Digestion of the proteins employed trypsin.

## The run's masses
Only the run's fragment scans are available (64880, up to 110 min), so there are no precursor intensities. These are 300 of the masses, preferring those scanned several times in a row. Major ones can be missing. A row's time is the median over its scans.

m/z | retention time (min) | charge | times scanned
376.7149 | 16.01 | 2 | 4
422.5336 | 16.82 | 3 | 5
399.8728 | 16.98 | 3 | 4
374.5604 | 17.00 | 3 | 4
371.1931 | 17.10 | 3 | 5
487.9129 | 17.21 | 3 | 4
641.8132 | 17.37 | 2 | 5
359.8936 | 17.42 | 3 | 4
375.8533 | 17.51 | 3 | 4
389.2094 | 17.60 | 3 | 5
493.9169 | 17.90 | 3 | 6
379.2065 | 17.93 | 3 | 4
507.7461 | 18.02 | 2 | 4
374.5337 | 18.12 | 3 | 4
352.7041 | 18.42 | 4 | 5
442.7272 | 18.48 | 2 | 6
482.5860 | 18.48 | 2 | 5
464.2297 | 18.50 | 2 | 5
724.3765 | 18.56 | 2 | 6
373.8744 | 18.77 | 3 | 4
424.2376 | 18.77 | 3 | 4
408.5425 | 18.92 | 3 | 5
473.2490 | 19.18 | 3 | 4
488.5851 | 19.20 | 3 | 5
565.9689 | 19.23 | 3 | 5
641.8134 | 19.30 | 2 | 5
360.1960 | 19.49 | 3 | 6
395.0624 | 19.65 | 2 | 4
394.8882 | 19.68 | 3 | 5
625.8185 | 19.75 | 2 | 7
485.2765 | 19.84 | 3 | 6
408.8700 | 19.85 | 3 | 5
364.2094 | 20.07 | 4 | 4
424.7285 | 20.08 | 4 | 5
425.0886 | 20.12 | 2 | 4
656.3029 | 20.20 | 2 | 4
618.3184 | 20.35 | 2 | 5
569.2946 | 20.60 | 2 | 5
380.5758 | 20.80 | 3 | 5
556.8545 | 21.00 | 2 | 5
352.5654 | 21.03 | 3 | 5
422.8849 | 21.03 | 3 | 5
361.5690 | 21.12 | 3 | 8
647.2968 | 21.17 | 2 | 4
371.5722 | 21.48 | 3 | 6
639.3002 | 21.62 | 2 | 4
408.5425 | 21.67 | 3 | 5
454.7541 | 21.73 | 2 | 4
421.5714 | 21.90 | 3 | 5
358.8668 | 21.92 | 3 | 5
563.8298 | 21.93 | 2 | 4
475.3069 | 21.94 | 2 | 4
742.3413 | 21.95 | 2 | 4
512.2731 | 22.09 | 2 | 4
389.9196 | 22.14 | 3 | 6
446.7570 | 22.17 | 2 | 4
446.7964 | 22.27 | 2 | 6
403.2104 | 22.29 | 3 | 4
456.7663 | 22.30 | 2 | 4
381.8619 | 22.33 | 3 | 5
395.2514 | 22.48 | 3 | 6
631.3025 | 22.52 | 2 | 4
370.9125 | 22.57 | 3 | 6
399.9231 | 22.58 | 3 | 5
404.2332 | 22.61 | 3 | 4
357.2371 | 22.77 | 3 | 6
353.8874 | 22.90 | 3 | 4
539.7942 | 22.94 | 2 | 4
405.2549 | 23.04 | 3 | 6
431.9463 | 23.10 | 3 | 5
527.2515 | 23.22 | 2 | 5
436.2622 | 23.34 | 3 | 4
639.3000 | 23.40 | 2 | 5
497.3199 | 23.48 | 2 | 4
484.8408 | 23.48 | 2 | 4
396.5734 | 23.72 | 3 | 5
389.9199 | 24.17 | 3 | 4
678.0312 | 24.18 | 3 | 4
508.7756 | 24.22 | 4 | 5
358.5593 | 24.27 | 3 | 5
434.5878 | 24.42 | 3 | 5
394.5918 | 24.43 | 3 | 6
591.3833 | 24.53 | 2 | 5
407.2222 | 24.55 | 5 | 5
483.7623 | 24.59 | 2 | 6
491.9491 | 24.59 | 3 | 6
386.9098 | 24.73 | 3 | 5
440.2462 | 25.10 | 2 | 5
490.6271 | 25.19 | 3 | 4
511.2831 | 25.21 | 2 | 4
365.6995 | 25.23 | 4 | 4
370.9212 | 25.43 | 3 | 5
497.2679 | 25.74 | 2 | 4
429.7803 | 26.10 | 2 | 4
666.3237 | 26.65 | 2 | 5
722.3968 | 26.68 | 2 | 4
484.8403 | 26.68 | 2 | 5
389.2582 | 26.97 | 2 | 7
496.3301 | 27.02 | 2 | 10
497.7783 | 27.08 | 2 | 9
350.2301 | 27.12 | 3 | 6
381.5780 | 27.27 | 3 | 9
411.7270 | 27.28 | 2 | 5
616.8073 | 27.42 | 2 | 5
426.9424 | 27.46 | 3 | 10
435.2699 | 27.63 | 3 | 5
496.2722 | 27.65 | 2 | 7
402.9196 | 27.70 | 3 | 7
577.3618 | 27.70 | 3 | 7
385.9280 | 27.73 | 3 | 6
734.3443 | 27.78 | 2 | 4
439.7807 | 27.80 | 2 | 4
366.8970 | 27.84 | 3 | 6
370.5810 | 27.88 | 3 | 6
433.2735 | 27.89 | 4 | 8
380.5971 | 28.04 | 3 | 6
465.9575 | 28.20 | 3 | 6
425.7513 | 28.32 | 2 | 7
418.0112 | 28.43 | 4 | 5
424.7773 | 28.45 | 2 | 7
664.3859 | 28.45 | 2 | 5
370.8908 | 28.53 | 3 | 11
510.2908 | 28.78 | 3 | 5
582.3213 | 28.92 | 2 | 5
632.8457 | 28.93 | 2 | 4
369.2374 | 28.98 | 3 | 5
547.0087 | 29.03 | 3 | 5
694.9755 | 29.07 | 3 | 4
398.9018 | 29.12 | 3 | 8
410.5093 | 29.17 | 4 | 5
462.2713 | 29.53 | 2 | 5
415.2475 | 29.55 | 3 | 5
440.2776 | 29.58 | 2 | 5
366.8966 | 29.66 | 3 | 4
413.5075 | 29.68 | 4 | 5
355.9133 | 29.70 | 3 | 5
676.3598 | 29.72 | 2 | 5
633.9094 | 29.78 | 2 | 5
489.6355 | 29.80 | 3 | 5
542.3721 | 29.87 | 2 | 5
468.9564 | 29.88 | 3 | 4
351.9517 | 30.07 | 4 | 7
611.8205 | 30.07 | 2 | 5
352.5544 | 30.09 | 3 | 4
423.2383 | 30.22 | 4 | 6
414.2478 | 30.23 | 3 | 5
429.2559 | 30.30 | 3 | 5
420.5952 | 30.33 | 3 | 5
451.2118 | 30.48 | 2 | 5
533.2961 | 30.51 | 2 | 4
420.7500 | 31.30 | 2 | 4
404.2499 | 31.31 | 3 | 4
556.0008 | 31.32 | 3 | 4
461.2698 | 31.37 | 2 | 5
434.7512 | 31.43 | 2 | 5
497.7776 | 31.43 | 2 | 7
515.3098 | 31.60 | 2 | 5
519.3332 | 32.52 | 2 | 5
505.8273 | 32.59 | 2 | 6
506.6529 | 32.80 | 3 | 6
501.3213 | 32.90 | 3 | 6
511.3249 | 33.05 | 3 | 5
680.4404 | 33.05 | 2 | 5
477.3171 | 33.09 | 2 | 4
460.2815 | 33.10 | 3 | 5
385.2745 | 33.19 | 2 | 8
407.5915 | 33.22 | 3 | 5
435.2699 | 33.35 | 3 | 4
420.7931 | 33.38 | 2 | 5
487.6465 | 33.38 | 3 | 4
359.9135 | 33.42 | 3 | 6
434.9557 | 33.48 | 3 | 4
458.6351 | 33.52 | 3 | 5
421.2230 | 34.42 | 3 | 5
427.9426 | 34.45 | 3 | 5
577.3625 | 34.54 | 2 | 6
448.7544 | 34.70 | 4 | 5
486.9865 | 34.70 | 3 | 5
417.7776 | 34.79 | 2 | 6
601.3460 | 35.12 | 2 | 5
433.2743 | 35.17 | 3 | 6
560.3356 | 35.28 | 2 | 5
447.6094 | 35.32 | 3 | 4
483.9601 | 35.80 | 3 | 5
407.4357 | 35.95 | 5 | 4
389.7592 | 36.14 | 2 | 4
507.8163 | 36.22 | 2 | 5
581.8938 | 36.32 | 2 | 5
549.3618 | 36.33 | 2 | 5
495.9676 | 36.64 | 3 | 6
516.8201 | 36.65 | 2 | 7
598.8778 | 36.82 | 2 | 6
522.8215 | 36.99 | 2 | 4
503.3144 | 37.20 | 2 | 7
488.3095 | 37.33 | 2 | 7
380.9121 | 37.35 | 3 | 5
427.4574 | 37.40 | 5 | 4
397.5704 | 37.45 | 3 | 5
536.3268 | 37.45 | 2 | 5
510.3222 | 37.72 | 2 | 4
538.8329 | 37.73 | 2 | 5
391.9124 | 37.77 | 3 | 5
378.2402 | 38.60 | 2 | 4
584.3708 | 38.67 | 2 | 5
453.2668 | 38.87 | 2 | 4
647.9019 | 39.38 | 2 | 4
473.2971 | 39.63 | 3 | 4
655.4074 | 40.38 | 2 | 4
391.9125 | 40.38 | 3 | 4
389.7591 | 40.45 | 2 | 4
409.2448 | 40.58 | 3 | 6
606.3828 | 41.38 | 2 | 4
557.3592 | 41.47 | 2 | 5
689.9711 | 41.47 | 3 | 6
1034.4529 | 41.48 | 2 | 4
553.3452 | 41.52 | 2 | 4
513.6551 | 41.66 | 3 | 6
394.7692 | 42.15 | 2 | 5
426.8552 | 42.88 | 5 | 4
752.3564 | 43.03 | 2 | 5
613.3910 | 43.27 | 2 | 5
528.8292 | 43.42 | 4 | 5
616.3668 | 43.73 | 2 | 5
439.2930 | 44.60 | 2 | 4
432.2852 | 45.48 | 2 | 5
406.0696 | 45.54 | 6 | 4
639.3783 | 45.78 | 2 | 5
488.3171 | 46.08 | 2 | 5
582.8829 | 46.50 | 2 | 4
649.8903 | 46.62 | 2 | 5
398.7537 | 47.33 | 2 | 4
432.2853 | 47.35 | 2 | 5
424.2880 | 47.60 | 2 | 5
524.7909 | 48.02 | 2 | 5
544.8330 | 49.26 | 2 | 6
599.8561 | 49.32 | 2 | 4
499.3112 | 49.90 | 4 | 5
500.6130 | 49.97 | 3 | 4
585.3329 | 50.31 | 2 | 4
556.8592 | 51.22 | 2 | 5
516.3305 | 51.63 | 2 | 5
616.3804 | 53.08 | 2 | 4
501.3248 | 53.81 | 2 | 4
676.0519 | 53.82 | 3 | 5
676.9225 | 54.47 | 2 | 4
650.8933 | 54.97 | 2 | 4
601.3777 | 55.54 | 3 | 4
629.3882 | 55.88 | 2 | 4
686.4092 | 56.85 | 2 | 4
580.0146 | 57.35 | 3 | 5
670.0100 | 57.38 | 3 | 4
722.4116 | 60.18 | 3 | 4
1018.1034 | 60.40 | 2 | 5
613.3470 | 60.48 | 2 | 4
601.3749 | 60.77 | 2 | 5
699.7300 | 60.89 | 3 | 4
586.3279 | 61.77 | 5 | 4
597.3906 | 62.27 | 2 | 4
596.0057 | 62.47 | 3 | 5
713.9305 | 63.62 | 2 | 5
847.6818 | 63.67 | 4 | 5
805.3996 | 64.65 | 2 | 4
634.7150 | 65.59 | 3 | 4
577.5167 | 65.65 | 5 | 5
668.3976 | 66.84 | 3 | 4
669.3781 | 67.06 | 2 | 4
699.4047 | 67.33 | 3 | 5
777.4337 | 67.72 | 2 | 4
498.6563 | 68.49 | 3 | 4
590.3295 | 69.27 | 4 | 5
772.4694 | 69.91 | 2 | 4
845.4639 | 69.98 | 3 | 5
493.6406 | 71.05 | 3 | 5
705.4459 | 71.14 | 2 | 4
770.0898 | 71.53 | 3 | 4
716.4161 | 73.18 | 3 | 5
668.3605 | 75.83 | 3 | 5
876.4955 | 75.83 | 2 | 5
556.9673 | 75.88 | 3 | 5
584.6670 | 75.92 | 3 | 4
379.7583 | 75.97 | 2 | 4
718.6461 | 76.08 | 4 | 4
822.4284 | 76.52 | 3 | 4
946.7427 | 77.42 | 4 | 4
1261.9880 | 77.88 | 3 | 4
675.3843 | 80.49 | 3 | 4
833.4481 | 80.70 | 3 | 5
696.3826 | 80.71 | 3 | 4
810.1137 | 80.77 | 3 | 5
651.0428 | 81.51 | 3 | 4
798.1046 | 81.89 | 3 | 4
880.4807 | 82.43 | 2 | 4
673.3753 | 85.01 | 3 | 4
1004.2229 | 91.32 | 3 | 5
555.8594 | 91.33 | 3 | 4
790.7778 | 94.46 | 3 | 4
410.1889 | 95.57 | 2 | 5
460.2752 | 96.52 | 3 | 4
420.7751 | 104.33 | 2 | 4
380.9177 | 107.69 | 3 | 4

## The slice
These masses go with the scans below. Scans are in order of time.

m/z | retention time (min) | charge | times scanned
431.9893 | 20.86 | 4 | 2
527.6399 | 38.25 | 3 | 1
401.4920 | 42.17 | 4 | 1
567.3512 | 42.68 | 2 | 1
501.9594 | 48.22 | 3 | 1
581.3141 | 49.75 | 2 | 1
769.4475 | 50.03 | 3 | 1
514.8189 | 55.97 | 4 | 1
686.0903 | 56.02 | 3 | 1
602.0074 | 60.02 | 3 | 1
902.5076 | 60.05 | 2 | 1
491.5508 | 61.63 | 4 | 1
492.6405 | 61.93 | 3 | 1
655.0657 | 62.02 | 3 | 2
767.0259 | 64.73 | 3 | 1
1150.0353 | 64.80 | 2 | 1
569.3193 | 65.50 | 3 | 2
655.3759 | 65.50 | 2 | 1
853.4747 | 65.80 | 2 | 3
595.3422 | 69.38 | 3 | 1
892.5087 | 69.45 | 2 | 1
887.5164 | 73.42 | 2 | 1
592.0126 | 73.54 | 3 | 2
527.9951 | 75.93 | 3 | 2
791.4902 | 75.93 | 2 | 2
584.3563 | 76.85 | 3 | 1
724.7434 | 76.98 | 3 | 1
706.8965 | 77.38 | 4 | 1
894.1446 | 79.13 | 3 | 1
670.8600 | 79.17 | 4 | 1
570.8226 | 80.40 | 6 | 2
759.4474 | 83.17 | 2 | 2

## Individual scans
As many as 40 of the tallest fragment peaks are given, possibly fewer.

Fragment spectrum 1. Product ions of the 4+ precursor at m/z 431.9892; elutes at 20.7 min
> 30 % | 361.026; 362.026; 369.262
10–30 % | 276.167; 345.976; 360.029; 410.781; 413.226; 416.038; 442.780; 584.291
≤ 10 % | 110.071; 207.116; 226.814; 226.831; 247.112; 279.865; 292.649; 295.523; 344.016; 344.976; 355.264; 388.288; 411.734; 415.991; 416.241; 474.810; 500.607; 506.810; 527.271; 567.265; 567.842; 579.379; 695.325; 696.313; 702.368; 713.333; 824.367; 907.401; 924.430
Marked peaks: 276.17 = y2+ | 413.23 = y3+ | 207.12 = y3++ | 527.27 = y4+ | 584.29 = y5+ | 292.65 = y5++ | 713.33 = y6+ | 369.26 = b1++ | 442.78 = b2++ | 506.81 = b3++ | 567.27 = y5-NH3+ | 695.33 = y6-H2O+ | 696.31 = y6-NH3+ | 824.37 = y7-NH3+ | 924.43 = y8-CH4SO+ | 415.99 = parent-CH4SO++++ | 110.07 = immonium H | 416.24 = parent-CH4SO++++ isotope
Best candidate: [TMTpro]-K[TMTpro]M[Oxidation]QEGNHTR
ID confidence: 0.99

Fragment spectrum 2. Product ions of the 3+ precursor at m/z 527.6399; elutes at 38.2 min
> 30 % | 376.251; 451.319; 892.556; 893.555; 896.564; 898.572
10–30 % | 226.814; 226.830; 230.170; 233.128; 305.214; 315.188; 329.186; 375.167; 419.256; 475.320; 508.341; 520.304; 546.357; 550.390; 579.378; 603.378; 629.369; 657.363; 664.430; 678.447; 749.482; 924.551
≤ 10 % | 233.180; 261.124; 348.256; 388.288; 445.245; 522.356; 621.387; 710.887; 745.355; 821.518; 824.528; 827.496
Marked peaks: 451.32 = y1+ | 550.39 = y2+ | 664.43 = y3+ | 827.50 = y4+ | 924.55 = y5+ | 419.26 = b1+ | 520.30 = b2+ | 657.36 = b3+ | 329.19 = b3++ | 629.37 = a3+ | 375.17 = internal PYN | 305.21 = cleaved tag
Best candidate: [TMTpro]-NTHPYNVK[TMTpro]
ID confidence: 0.99

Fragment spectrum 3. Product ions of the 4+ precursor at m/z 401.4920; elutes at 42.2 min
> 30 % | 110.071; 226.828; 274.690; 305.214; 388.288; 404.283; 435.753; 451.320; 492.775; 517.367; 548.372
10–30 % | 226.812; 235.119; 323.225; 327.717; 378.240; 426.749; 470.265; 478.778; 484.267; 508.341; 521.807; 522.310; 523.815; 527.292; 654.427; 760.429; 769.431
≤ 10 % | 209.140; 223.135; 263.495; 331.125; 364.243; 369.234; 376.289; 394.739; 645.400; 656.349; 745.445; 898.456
Marked peaks: 451.32 = y1+ | 548.37 = y2+ | 274.69 = y2++ | 404.28 = b1+ | 517.37 = b2+ | 654.43 = b3+ | 327.72 = b3++ | 378.24 = b4++ | 435.75 = b5++ | 492.78 = b6++ | 369.23 = b4-H2O++ | 426.75 = b5-H2O++ | 376.29 = a1+ | 331.13 = internal TDN | 110.07 = immonium H | 305.21 = cleaved tag
Best candidate: [TMTpro]-VIHTDNAPK[TMTpro]
ID confidence: 0.99

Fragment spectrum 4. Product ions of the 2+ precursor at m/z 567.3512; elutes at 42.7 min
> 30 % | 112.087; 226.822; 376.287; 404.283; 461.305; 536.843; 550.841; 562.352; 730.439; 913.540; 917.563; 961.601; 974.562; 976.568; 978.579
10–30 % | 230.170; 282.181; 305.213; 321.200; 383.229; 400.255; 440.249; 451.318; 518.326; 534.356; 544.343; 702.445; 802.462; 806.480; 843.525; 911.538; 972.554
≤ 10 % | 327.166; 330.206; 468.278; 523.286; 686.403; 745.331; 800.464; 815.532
Marked peaks: none made
Best candidate: unassigned

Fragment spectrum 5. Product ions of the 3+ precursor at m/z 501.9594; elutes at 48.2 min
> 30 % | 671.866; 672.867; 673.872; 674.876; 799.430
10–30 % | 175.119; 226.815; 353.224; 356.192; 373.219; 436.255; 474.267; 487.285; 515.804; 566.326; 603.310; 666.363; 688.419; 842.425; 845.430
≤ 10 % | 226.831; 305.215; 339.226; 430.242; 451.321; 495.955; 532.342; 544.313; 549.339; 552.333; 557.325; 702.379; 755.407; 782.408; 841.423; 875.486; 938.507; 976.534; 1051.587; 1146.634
Marked peaks: 175.12 = y1+ | 373.22 = y3+ | 474.27 = y4+ | 603.31 = y5+ | 702.38 = y6+ | 799.43 = y7+ | 436.26 = b1+ | 549.34 = b2+ | 353.22 = b3++ | 515.80 = b6++ | 566.33 = b7++ | 356.19 = y3-NH3+ | 782.41 = y7-NH3+ | 938.51 = y8-NH3+ | 1051.59 = y9-NH3+ | 688.42 = b3-NH3+ | 557.33 = b7-H2O++ | 495.96 = parent-H2O+++ | 305.22 = cleaved tag
Best candidate: [TMTpro]-MLRPVETPTR
ID confidence: 0.99

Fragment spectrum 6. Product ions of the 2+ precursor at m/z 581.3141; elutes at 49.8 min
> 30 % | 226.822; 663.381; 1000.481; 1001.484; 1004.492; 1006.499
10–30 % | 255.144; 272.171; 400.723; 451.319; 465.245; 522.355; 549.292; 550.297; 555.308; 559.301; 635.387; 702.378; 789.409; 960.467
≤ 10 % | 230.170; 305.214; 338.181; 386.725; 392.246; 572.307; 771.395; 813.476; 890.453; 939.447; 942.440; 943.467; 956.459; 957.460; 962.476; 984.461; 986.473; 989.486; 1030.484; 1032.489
Marked peaks: 272.17 = y2+ | 392.25 = b1+ | 555.31 = b2+ | 702.38 = b3+ | 789.41 = b4+ | 890.45 = b5+ | 255.14 = y2-NH3+ | 771.40 = b4-H2O+ | 572.31 = parent-H2O++ | 305.21 = cleaved tag
Best candidate: [TMTpro]-SYFSTPR
ID confidence: 0.99

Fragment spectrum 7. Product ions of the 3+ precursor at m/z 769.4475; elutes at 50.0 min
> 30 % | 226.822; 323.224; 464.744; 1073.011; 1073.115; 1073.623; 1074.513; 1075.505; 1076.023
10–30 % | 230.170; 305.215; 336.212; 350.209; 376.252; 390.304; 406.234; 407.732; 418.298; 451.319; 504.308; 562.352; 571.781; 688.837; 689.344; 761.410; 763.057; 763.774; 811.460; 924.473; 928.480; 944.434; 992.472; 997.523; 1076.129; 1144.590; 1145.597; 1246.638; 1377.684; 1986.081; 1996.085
Marked peaks: 451.32 = y1+ | 376.25 = b1+ | 504.31 = b2+ | 761.41 = b4+ | 924.47 = b5+ | 763.77 = parent-NH3+++ | 305.22 = cleaved tag
Best candidate: [TMTpro]-AQQEYQNLSGK[TMTpro]K[TMTpro]
ID confidence: 0.90

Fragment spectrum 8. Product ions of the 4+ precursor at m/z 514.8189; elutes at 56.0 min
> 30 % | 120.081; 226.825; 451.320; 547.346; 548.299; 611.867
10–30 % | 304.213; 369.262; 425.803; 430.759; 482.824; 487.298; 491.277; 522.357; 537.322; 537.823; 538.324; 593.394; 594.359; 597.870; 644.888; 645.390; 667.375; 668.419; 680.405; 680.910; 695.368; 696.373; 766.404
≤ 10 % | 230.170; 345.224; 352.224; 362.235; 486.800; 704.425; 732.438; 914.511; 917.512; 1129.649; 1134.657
Marked peaks: 451.32 = y1+ | 522.36 = y2+ | 593.39 = y3+ | 369.26 = b1++ | 425.80 = b2++ | 482.82 = b3++ | 547.35 = b4++ | 611.87 = b5++ | 732.44 = b7++ | 704.43 = y4-NH3+
Best candidate: [TMTpro]-K[TMTpro]INEEIQAAK[TMTpro]
ID confidence: 0.99

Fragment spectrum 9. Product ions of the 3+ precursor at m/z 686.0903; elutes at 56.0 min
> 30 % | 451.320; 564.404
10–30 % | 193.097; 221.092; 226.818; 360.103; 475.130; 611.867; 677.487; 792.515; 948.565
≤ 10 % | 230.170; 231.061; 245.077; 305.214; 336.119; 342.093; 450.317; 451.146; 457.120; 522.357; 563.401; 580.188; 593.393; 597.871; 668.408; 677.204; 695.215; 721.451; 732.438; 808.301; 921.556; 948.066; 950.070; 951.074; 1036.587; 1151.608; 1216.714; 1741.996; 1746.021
The same neutral mass as scan 8, at another charge and at about the same time. The peaks in common include that scan's b5++, b7++, y1+, y2+ and y3+.
Marked peaks: 451.32 = y1+ | 522.36 = y2+ | 593.39 = y3+ | 721.45 = y4+ | 611.87 = b5++ | 668.41 = b6++ | 732.44 = b7++ | 305.21 = cleaved tag
Best candidate: [TMTpro]-K[TMTpro]INEEIQAAK[TMTpro]
ID confidence: 0.99

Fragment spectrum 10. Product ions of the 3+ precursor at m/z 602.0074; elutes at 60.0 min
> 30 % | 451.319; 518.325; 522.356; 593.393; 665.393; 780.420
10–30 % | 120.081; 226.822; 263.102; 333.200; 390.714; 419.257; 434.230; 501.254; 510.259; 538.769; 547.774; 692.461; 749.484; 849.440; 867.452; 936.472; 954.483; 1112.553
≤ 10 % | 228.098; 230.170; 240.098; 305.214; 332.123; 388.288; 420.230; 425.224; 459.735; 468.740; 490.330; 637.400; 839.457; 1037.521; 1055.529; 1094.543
Marked peaks: 451.32 = y1+ | 522.36 = y2+ | 593.39 = y3+ | 692.46 = y4+ | 749.48 = y5+ | 419.26 = b1+ | 518.33 = b2+ | 665.39 = b3+ | 780.42 = b4+ | 867.45 = b5+ | 954.48 = b6+ | 1055.53 = b7+ | 1112.55 = b8+ | 849.44 = b5-H2O+ | 936.47 = b6-H2O+ | 1037.52 = b7-H2O+ | 1094.54 = b8-H2O+ | 490.33 = a2+ | 637.40 = a3+ | 839.46 = a5+ | 263.10 = internal FD | 120.08 = immonium F | 305.21 = cleaved tag
Best candidate: [TMTpro]-NVFDSSTGVAAK[TMTpro]
ID confidence: 0.99

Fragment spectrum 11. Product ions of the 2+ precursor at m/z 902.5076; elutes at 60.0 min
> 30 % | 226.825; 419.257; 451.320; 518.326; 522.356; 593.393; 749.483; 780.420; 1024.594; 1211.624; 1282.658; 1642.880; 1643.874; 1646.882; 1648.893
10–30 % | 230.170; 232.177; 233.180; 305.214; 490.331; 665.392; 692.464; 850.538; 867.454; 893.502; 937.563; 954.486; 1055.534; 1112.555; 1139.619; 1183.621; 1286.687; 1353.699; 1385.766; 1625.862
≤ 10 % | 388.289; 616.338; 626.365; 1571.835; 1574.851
The same neutral mass as scan 10, at another charge and at about the same time. The peaks in common include that scan's b6+, b7+, b8+, y1+, y2+, y3+, y4+ and y5+.
Marked peaks: 451.32 = y1+ | 522.36 = y2+ | 593.39 = y3+ | 692.46 = y4+ | 749.48 = y5+ | 850.54 = y6+ | 937.56 = y7+ | 1024.59 = y8+ | 1139.62 = y9+ | 1286.69 = y10+ | 1385.77 = y11+ | 419.26 = b1+ | 518.33 = b2+ | 665.39 = b3+ | 780.42 = b4+ | 867.45 = b5+ | 954.49 = b6+ | 1055.53 = b7+ | 1112.56 = b8+ | 1211.62 = b9+ | 1282.66 = b10+ | 1353.70 = b11+ | 490.33 = a2+ | 1183.62 = a9+ | 893.50 = parent-H2O++ | 305.21 = cleaved tag
Best candidate: [TMTpro]-NVFDSSTGVAAK[TMTpro]
ID confidence: 0.99

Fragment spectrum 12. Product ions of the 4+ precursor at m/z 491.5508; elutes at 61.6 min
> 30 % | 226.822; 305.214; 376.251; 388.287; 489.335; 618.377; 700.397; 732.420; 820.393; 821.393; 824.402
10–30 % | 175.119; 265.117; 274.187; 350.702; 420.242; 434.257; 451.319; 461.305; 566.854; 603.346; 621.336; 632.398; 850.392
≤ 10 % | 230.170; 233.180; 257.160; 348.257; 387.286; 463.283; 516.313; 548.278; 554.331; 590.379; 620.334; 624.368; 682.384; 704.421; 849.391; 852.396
Marked peaks: 175.12 = y1+ | 274.19 = y2+ | 516.31 = y4+ | 603.35 = y5+ | 700.40 = y6+ | 350.70 = y6++ | 566.85 = y7++ | 376.25 = b1+ | 489.34 = b2+ | 618.38 = b3+ | 732.42 = b4+ | 632.40 = b6++ | 257.16 = y2-NH3+ | 682.38 = y6-H2O+ | 348.26 = a1+ | 590.38 = a3+ | 704.42 = a4+ | 305.21 = cleaved tag
Best candidate: [TMTpro]-ALENVK[TMTpro]PSIEVR
ID confidence: 0.99

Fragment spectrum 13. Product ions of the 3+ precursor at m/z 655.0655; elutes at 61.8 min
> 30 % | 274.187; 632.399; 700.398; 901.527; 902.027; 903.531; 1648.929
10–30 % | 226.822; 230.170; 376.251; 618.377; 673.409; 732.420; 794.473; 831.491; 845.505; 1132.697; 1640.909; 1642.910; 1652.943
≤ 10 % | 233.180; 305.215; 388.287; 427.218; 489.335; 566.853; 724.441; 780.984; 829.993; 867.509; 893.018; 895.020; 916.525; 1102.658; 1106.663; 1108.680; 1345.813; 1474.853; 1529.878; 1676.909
The same neutral mass as scan 12, in a different charge state and at about the same time. Recurring here: scan 12's b1+, b2+, b3+, b4+, b6++, y2+, y6+ and y7++.
Marked peaks: 274.19 = y2+ | 700.40 = y6+ | 1132.70 = y7+ | 566.85 = y7++ | 1345.81 = y9+ | 673.41 = y9++ | 1474.85 = y10+ | 794.47 = y11++ | 376.25 = b1+ | 489.34 = b2+ | 618.38 = b3+ | 732.42 = b4+ | 831.49 = b5+ | 632.40 = b6++ | 724.44 = b8++ | 780.98 = b9++ | 845.51 = b10++ | 427.22 = internal PSIE | 305.22 = cleaved tag
Best candidate: [TMTpro]-ALENVK[TMTpro]PSIEVR
ID confidence: 0.99

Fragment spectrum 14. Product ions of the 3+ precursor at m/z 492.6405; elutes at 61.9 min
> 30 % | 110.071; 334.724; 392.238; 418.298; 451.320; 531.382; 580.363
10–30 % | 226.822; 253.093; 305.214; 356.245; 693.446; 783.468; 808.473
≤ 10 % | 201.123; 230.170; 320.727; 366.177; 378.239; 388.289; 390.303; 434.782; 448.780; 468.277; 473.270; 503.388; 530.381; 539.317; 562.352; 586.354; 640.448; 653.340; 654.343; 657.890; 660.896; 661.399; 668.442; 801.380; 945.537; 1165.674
Marked peaks: 451.32 = y1+ | 580.36 = y2+ | 693.45 = y3+ | 808.47 = y4+ | 945.54 = y5+ | 473.27 = y5++ | 418.30 = b1+ | 531.38 = b2+ | 668.44 = b3+ | 334.72 = b3++ | 783.47 = b4+ | 392.24 = b4++ | 448.78 = b5++ | 562.35 = y2-H2O+ | 390.30 = a1+ | 503.39 = a2+ | 640.45 = a3+ | 253.09 = internal HD | 366.18 = internal LHD | 110.07 = immonium H | 305.21 = cleaved tag
Best candidate: [TMTpro]-LLHDIEK[TMTpro]
ID confidence: 0.99

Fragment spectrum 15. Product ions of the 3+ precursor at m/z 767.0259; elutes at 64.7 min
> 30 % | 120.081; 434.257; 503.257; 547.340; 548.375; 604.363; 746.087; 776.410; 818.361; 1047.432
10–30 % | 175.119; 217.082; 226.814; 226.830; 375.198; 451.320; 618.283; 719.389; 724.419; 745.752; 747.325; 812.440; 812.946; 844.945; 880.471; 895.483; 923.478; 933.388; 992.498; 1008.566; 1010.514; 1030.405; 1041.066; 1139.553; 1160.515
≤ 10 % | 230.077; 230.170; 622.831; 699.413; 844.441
Marked peaks: 175.12 = y1+ | 375.20 = y3+ | 503.26 = y4+ | 618.28 = y5+ | 747.33 = y6+ | 818.36 = y7+ | 933.39 = y8+ | 1047.43 = y9+ | 1160.52 = y10+ | 434.26 = b1+ | 547.34 = b2+ | 604.36 = b3+ | 719.39 = b4+ | 776.41 = b5+ | 923.48 = b6+ | 1010.51 = b7+ | 1139.55 = b8+ | 1030.41 = y9-NH3+ | 992.50 = b7-H2O+ | 895.48 = a6+ | 217.08 = internal SE | 230.08 = internal ND | 120.08 = immonium F
Best candidate: [TMTpro]-EIGN[Deamidated]GFSELNDAEDQAER
ID confidence: 0.99

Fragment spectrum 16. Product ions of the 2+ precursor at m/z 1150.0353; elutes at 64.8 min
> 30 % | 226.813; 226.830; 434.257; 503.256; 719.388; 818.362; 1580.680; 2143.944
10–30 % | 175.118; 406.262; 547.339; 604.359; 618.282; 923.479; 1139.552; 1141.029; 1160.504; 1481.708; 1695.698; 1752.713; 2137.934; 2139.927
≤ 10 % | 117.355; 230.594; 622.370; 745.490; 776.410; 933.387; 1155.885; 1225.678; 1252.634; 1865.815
Same neutral mass as scan 15, in a different charge state and at about the same time. The peaks in common include that scan's b6+, b8+, y1+, y4+, y5+, y7+, y8+ and y10+.
Marked peaks: 175.12 = y1+ | 503.26 = y4+ | 618.28 = y5+ | 818.36 = y7+ | 933.39 = y8+ | 1160.50 = y10+ | 1580.68 = y14+ | 1695.70 = y15+ | 1752.71 = y16+ | 1865.82 = y17+ | 434.26 = b1+ | 547.34 = b2+ | 604.36 = b3+ | 719.39 = b4+ | 776.41 = b5+ | 923.48 = b6+ | 1139.55 = b8+ | 1252.63 = b9+ | 1481.71 = b11+ | 406.26 = a1+ | 1141.03 = parent-H2O++
Best candidate: [TMTpro]-EIGN[Deamidated]GFSELNDAEDQAER
ID confidence: 0.99

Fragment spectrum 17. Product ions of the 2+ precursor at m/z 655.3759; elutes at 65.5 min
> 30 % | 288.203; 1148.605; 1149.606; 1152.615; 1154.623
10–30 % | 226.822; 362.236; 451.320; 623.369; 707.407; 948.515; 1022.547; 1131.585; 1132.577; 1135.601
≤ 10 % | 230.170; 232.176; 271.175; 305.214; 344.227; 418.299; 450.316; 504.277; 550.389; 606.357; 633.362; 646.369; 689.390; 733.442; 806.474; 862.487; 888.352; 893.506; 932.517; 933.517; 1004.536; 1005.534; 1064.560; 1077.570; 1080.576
Marked peaks: 288.20 = y2+ | 504.28 = y4+ | 948.52 = y8+ | 362.24 = b1+ | 606.36 = b3+ | 707.41 = b4+ | 806.47 = b5+ | 893.51 = b6+ | 1022.55 = b7+ | 271.18 = y2-NH3+ | 689.39 = b4-H2O+ | 1004.54 = b7-H2O+ | 646.37 = parent-H2O++ | 305.21 = cleaved tag
Best candidate: [TMTpro]-GPFTVSELR
ID confidence: 0.99
Likely co-fragmented peptide: [TMTpro]-ISLDEAMASGHVK[TMTpro] [z=3] - 451.32 = y1+ | 550.39 = y2+ | 733.44 = b4+ | 862.49 = b5+ | 933.52 = b6+ | 1064.56 = b7+ | 1135.60 = b8+

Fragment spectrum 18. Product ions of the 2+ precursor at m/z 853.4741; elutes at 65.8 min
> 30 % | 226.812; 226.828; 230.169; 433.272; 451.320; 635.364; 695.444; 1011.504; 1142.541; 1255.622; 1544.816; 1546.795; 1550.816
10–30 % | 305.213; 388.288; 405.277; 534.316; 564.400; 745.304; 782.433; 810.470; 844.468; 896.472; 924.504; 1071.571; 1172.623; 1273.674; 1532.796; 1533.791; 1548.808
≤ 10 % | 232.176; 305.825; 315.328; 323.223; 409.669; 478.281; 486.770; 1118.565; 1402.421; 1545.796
Marked peaks: 451.32 = y1+ | 564.40 = y2+ | 695.44 = y3+ | 810.47 = y4+ | 924.50 = y5+ | 1071.57 = y6+ | 1172.62 = y7+ | 1273.67 = y8+ | 433.27 = b1+ | 534.32 = b2+ | 635.36 = b3+ | 782.43 = b4+ | 896.47 = b5+ | 1011.50 = b6+ | 1142.54 = b7+ | 1255.62 = b8+ | 405.28 = a1+ | 844.47 = parent-H2O++ | 305.21 = cleaved tag
Best candidate: [TMTpro]-QTTFNDMIK[TMTpro]
ID confidence: 0.99

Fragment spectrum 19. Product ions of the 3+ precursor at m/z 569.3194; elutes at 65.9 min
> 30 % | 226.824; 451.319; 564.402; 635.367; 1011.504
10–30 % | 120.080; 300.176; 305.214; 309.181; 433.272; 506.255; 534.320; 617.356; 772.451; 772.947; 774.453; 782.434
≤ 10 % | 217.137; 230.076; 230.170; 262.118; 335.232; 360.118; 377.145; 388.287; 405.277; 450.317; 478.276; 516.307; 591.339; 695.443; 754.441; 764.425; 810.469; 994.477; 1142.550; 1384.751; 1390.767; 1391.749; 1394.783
Same neutral mass as scan 18, in a different charge state and at about the same time. The peaks in common include that scan's b3+, b4+, b6+, b7+, y1+, y2+, y3+ and y4+.
Marked peaks: 451.32 = y1+ | 564.40 = y2+ | 695.44 = y3+ | 810.47 = y4+ | 433.27 = b1+ | 534.32 = b2+ | 635.37 = b3+ | 782.43 = b4+ | 1011.50 = b6+ | 1142.55 = b7+ | 516.31 = b2-H2O+ | 617.36 = b3-H2O+ | 764.43 = b4-H2O+ | 994.48 = b6-NH3+ | 405.28 = a1+ | 754.44 = a4+ | 230.08 = internal ND | 262.12 = internal FN | 377.15 = internal FND | 120.08 = immonium F | 305.21 = cleaved tag
Best candidate: [TMTpro]-QTTFNDMIK[TMTpro]
ID confidence: 0.99

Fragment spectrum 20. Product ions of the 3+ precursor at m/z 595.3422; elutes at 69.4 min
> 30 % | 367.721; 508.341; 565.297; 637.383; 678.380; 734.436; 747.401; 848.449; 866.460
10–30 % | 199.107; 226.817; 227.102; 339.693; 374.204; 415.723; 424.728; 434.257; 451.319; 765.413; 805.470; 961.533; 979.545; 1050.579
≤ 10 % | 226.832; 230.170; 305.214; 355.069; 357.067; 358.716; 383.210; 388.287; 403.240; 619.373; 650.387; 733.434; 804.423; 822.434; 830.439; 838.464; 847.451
Marked peaks: 451.32 = y1+ | 508.34 = y2+ | 637.38 = y3+ | 734.44 = y4+ | 367.72 = y4++ | 805.47 = y5+ | 403.24 = y5++ | 434.26 = b1+ | 565.30 = b2+ | 678.38 = b3+ | 765.41 = b4+ | 866.46 = b5+ | 979.55 = b6+ | 1050.58 = b7+ | 619.37 = y3-H2O+ | 358.72 = y4-H2O++ | 747.40 = b4-H2O+ | 848.45 = b5-H2O+ | 961.53 = b6-H2O+ | 650.39 = a3+ | 838.46 = a5+ | 199.11 = internal PE-CO | 227.10 = internal PE | 305.21 = cleaved tag
Best candidate: [TMTpro]-EMLSTLAPEGK[TMTpro]
ID confidence: 0.99

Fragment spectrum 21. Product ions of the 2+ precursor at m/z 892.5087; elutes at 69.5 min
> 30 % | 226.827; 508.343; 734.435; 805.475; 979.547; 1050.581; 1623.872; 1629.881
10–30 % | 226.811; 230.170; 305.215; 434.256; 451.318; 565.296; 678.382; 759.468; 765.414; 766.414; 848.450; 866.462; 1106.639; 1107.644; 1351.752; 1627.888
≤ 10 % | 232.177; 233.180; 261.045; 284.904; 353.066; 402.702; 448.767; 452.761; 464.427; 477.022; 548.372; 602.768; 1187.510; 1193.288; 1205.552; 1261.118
The same neutral mass as scan 20, at another charge and at about the same time. The peaks in common include scan 20's b4+, b5+, b6+, b7+, y1+, y2+, y4+ and y5+.
Marked peaks: 451.32 = y1+ | 508.34 = y2+ | 734.44 = y4+ | 805.48 = y5+ | 1106.64 = y8+ | 434.26 = b1+ | 565.30 = b2+ | 678.38 = b3+ | 765.41 = b4+ | 866.46 = b5+ | 979.55 = b6+ | 1050.58 = b7+ | 848.45 = b5-H2O+ | 305.22 = cleaved tag | 1107.64 = y8+ isotope
Best candidate: [TMTpro]-EMLSTLAPEGK[TMTpro]
ID confidence: 0.99

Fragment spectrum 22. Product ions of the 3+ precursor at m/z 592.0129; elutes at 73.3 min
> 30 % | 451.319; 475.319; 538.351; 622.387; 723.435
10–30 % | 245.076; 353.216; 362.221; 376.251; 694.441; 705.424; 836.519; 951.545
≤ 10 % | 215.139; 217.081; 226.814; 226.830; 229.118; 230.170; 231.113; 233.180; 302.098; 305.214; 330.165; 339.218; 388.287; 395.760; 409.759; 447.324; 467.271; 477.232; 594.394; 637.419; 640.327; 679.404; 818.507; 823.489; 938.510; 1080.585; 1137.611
Marked peaks: 451.32 = y1+ | 538.35 = y2+ | 637.42 = y3+ | 694.44 = y4+ | 823.49 = y5+ | 938.51 = y6+ | 376.25 = b1+ | 475.32 = b2+ | 622.39 = b3+ | 723.44 = b4+ | 836.52 = b5+ | 951.55 = b6+ | 1080.59 = b7+ | 1137.61 = b8+ | 705.42 = b4-H2O+ | 818.51 = b5-H2O+ | 447.32 = a2+ | 594.39 = a3+ | 215.14 = internal TL | 217.08 = internal DE-CO | 229.12 = internal LD | 245.08 = internal DE | 302.10 = internal DEG | 330.17 = internal TLD | 477.23 = internal FTLD | 305.21 = cleaved tag
Best candidate: [TMTpro]-AVFTLDEGVSK[TMTpro]
ID confidence: 0.99

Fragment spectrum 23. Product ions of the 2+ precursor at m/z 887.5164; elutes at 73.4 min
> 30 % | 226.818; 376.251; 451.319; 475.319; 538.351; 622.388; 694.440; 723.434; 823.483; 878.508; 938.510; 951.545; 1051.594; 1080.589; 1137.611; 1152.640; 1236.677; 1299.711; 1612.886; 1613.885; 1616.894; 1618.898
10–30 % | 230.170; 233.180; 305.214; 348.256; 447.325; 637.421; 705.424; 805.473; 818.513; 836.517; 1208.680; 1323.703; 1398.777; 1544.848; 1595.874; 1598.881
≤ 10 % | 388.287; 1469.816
The same neutral mass as scan 22, at another charge and at about the same time. Shared peaks include scan 22's b7+, b8+, y1+, y2+, y3+, y4+, y5+ and y6+.
Marked peaks: 451.32 = y1+ | 538.35 = y2+ | 637.42 = y3+ | 694.44 = y4+ | 823.48 = y5+ | 938.51 = y6+ | 1051.59 = y7+ | 1152.64 = y8+ | 1299.71 = y9+ | 1398.78 = y10+ | 376.25 = b1+ | 475.32 = b2+ | 622.39 = b3+ | 723.43 = b4+ | 836.52 = b5+ | 951.55 = b6+ | 1080.59 = b7+ | 1137.61 = b8+ | 1236.68 = b9+ | 1323.70 = b10+ | 805.47 = y5-H2O+ | 705.42 = b4-H2O+ | 818.51 = b5-H2O+ | 348.26 = a1+ | 447.33 = a2+ | 1208.68 = a9+ | 878.51 = parent-H2O++ | 305.21 = cleaved tag
Best candidate: [TMTpro]-AVFTLDEGVSK[TMTpro]
ID confidence: 0.99

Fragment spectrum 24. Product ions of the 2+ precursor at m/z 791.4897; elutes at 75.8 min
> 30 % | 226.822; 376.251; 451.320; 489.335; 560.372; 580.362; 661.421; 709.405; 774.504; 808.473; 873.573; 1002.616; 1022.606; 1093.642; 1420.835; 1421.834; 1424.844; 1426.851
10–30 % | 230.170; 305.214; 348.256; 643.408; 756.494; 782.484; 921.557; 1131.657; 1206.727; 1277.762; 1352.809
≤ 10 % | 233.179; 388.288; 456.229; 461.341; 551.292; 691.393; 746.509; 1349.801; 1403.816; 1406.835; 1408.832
Marked peaks: 451.32 = y1+ | 580.36 = y2+ | 709.41 = y3+ | 808.47 = y4+ | 921.56 = y5+ | 1022.61 = y6+ | 1093.64 = y7+ | 1206.73 = y8+ | 376.25 = b1+ | 489.34 = b2+ | 560.37 = b3+ | 661.42 = b4+ | 774.50 = b5+ | 873.57 = b6+ | 1002.62 = b7+ | 1131.66 = b8+ | 691.39 = y3-H2O+ | 643.41 = b4-H2O+ | 756.49 = b5-H2O+ | 348.26 = a1+ | 461.34 = a2+ | 746.51 = a5+ | 782.48 = parent-H2O++ | 305.21 = cleaved tag
Best candidate: [TMTpro]-ALATLVEEK[TMTpro]
ID confidence: 0.99

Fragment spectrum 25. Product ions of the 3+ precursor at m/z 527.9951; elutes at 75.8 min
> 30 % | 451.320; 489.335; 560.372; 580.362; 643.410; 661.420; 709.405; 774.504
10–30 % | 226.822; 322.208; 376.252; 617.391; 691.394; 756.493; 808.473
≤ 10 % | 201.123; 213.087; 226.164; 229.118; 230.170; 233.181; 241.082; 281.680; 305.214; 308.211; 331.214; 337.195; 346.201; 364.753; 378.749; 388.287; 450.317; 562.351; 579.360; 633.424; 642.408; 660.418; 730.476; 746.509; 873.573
Same neutral mass as scan 24, in a different charge state and at about the same time. Shared peaks include scan 24's b3+, b4+, b5+, b6+, y1+, y2+, y3+ and y4+.
Marked peaks: 451.32 = y1+ | 226.16 = y1++ | 580.36 = y2+ | 709.41 = y3+ | 808.47 = y4+ | 376.25 = b1+ | 489.34 = b2+ | 560.37 = b3+ | 661.42 = b4+ | 774.50 = b5+ | 873.57 = b6+ | 562.35 = y2-H2O+ | 281.68 = y2-H2O++ | 691.39 = y3-H2O+ | 346.20 = y3-H2O++ | 643.41 = b4-H2O+ | 756.49 = b5-H2O+ | 633.42 = a4+ | 746.51 = a5+ | 201.12 = internal VE-CO | 229.12 = internal VE | 305.21 = cleaved tag
Best candidate: [TMTpro]-ALATLVEEK[TMTpro]
ID confidence: 0.99

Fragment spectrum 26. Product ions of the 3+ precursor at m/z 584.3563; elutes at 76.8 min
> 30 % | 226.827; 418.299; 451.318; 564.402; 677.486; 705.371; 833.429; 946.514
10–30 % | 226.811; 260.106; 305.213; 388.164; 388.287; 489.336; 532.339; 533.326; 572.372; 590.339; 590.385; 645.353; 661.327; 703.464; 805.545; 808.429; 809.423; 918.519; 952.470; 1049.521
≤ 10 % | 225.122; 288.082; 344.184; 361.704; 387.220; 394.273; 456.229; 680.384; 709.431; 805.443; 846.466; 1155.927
Marked peaks: 451.32 = y1+ | 564.40 = y2+ | 677.49 = y3+ | 805.55 = y4+ | 418.30 = b1+ | 533.33 = b2+ | 590.34 = b3+ | 705.37 = b4+ | 833.43 = b5+ | 946.51 = b6+ | 918.52 = a6+ | 288.08 = internal N[Deamidated]GD | 305.21 = cleaved tag
Best candidate: [TMTpro]-LN[Deamidated]GDQLQILK[TMTpro]
ID confidence: 0.95

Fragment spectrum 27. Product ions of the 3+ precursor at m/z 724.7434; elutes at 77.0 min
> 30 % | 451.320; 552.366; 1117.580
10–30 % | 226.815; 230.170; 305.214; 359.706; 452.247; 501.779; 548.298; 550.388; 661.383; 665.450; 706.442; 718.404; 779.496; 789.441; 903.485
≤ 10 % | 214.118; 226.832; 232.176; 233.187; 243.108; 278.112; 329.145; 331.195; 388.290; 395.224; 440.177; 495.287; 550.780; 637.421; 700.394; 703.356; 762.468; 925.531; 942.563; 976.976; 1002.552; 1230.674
Marked peaks: 451.32 = y1+ | 552.37 = y2+ | 665.45 = y3+ | 779.50 = y4+ | 942.56 = y5+ | 548.30 = b3+ | 661.38 = b4+ | 718.40 = b5+ | 789.44 = b6+ | 903.49 = b7+ | 1002.55 = b8+ | 1117.58 = b9+ | 1230.67 = b10+ | 762.47 = y4-NH3+ | 925.53 = y5-NH3+ | 700.39 = b5-H2O+ | 214.12 = internal NV | 243.11 = internal GAN | 278.11 = internal YN | 329.15 = internal NVD | 305.21 = cleaved tag
Best candidate: [TMTpro]-GGELGANVDIYNLTK[TMTpro]
ID confidence: 0.99

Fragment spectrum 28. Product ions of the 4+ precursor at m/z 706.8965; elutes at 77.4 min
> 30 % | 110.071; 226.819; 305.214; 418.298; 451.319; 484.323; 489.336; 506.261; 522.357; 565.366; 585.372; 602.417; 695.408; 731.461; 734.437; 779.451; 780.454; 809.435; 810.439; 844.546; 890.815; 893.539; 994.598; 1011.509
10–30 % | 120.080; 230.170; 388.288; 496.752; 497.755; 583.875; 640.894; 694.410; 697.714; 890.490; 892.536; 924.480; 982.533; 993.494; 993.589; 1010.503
Marked peaks: 451.32 = y1+ | 522.36 = y2+ | 734.44 = y4+ | 583.88 = y5++ | 640.89 = y6++ | 418.30 = b1+ | 489.34 = b2+ | 602.42 = b3+ | 731.46 = b4+ | 844.55 = b5+ | 697.71 = b13+++ | 110.07 = immonium H | 120.08 = immonium F | 305.21 = cleaved tag
Best candidate: [TMTpro]-IAIELFEDGDHNK[TMTpro]PDAK[TMTpro]
ID confidence: 0.99

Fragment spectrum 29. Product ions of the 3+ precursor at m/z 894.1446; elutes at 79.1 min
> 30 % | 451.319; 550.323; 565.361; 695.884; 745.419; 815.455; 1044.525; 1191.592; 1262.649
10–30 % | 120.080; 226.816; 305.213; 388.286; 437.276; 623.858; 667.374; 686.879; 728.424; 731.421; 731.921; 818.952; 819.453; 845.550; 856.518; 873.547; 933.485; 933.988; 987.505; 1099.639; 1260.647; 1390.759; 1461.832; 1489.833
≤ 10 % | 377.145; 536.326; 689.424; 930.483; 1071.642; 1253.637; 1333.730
Marked peaks: 451.32 = y1+ | 565.36 = y2+ | 728.42 = y3+ | 815.46 = y4+ | 930.48 = y5+ | 987.51 = y6+ | 1044.53 = y7+ | 1191.59 = y8+ | 689.42 = b3+ | 873.55 = b5+ | 437.28 = b5++ | 1099.64 = b7+ | 550.32 = b7++ | 623.86 = b8++ | 1333.73 = b9+ | 667.37 = b9++ | 1390.76 = b10+ | 695.88 = b10++ | 1489.83 = b11+ | 745.42 = b11++ | 818.95 = b12++ | 933.49 = b15++ | 856.52 = b5-NH3+ | 686.88 = b10-H2O++ | 845.55 = a5+ | 1071.64 = a7+ | 1461.83 = a11+ | 377.15 = internal FGGD | 120.08 = immonium F | 305.21 = cleaved tag | 819.45 = b12++ isotope | 933.99 = b15++ isotope
Best candidate: [TMTpro]-RVELAPEFSGVFGGDSYNK[TMTpro]
ID confidence: 0.99

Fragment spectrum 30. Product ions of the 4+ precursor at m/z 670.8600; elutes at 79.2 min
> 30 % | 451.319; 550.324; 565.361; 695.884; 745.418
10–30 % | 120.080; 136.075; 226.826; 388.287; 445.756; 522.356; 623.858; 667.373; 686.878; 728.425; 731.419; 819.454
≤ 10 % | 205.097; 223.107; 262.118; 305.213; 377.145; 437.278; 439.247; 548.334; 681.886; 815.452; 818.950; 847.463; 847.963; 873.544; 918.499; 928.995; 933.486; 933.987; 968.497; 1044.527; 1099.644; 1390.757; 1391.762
Same neutral mass as scan 29, at another charge and at about the same time. The peaks in common include scan 29's b11++, b12++, b15++, y1+, y2+, y3+, y4+ and y7+.
Marked peaks: 451.32 = y1+ | 565.36 = y2+ | 728.43 = y3+ | 815.45 = y4+ | 1044.53 = y7+ | 873.54 = b5+ | 437.28 = b5++ | 1099.64 = b7+ | 550.32 = b7++ | 623.86 = b8++ | 667.37 = b9++ | 1390.76 = b10+ | 695.88 = b10++ | 745.42 = b11++ | 818.95 = b12++ | 847.46 = b13++ | 933.49 = b15++ | 548.33 = y2-NH3+ | 686.88 = b10-H2O++ | 968.50 = b16-NH3++ | 205.10 = internal FG | 262.12 = internal FGG | 377.15 = internal FGGD | 120.08 = immonium F | 136.08 = immonium Y | 305.21 = cleaved tag | 819.45 = b12++ isotope | 847.96 = b13++ isotope | 933.99 = b15++ isotope | 1391.76 = b10+ isotope
Best candidate: [TMTpro]-RVELAPEFSGVFGGDSYNK[TMTpro]
ID confidence: 0.99

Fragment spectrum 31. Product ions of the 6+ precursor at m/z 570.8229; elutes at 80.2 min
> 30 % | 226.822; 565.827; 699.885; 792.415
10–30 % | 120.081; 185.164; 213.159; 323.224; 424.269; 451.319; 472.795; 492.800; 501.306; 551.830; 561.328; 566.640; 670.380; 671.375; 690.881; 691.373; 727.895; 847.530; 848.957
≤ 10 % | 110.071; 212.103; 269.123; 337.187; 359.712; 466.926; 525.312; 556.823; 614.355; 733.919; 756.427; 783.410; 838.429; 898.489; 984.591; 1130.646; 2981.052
Marked peaks: none made
Best candidate: unassigned

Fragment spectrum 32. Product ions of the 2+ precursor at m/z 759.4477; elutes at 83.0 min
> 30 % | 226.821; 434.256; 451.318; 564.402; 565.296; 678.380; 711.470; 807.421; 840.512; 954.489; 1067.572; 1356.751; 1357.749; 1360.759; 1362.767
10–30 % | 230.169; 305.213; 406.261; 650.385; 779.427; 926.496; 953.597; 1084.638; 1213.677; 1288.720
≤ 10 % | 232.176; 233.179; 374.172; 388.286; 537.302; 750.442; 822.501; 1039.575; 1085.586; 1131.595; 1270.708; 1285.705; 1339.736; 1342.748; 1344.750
Marked peaks: 451.32 = y1+ | 564.40 = y2+ | 711.47 = y3+ | 840.51 = y4+ | 953.60 = y5+ | 1084.64 = y6+ | 434.26 = b1+ | 565.30 = b2+ | 678.38 = b3+ | 807.42 = b4+ | 954.49 = b5+ | 1067.57 = b6+ | 822.50 = y4-H2O+ | 406.26 = a1+ | 537.30 = a2+ | 650.39 = a3+ | 779.43 = a4+ | 926.50 = a5+ | 1039.58 = a6+ | 750.44 = parent-H2O++ | 374.17 = internal MIE | 305.21 = cleaved tag
Best candidate: [TMTpro]-EMIEFLK[TMTpro]
ID confidence: 0.99

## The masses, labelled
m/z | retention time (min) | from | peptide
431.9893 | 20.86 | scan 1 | [TMTpro]-K[TMTpro]M[Oxidation]QEGNHTR
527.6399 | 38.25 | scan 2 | [TMTpro]-NTHPYNVK[TMTpro]
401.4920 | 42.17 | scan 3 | [TMTpro]-VIHTDNAPK[TMTpro]
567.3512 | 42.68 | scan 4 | not assigned
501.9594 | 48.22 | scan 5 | [TMTpro]-MLRPVETPTR
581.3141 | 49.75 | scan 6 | [TMTpro]-SYFSTPR
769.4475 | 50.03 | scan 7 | [TMTpro]-AQQEYQNLSGK[TMTpro]K[TMTpro]
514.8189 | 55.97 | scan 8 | [TMTpro]-K[TMTpro]INEEIQAAK[TMTpro]
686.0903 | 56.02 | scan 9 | [TMTpro]-K[TMTpro]INEEIQAAK[TMTpro]
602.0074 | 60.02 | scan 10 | [TMTpro]-NVFDSSTGVAAK[TMTpro]
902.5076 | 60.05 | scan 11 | [TMTpro]-NVFDSSTGVAAK[TMTpro]
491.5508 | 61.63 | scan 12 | [TMTpro]-ALENVK[TMTpro]PSIEVR
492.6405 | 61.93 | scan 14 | [TMTpro]-LLHDIEK[TMTpro]
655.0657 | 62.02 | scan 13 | [TMTpro]-ALENVK[TMTpro]PSIEVR
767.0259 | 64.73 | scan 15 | [TMTpro]-EIGN[Deamidated]GFSELNDAEDQAER
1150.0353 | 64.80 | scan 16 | [TMTpro]-EIGN[Deamidated]GFSELNDAEDQAER
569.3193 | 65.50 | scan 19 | [TMTpro]-QTTFNDMIK[TMTpro]
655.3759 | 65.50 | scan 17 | [TMTpro]-GPFTVSELR
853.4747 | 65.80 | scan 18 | [TMTpro]-QTTFNDMIK[TMTpro]
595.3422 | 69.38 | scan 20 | [TMTpro]-EMLSTLAPEGK[TMTpro]
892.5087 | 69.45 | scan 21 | [TMTpro]-EMLSTLAPEGK[TMTpro]
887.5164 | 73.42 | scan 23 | [TMTpro]-AVFTLDEGVSK[TMTpro]
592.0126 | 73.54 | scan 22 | [TMTpro]-AVFTLDEGVSK[TMTpro]
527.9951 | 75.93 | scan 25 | [TMTpro]-ALATLVEEK[TMTpro]
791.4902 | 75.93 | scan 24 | [TMTpro]-ALATLVEEK[TMTpro]
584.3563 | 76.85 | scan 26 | [TMTpro]-LN[Deamidated]GDQLQILK[TMTpro]
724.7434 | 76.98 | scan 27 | [TMTpro]-GGELGANVDIYNLTK[TMTpro]
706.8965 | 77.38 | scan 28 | [TMTpro]-IAIELFEDGDHNK[TMTpro]PDAK[TMTpro]
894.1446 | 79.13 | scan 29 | [TMTpro]-RVELAPEFSGVFGGDSYNK[TMTpro]
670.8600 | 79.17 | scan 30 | [TMTpro]-RVELAPEFSGVFGGDSYNK[TMTpro]
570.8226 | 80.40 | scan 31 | not assigned
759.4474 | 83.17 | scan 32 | [TMTpro]-EMIEFLK[TMTpro]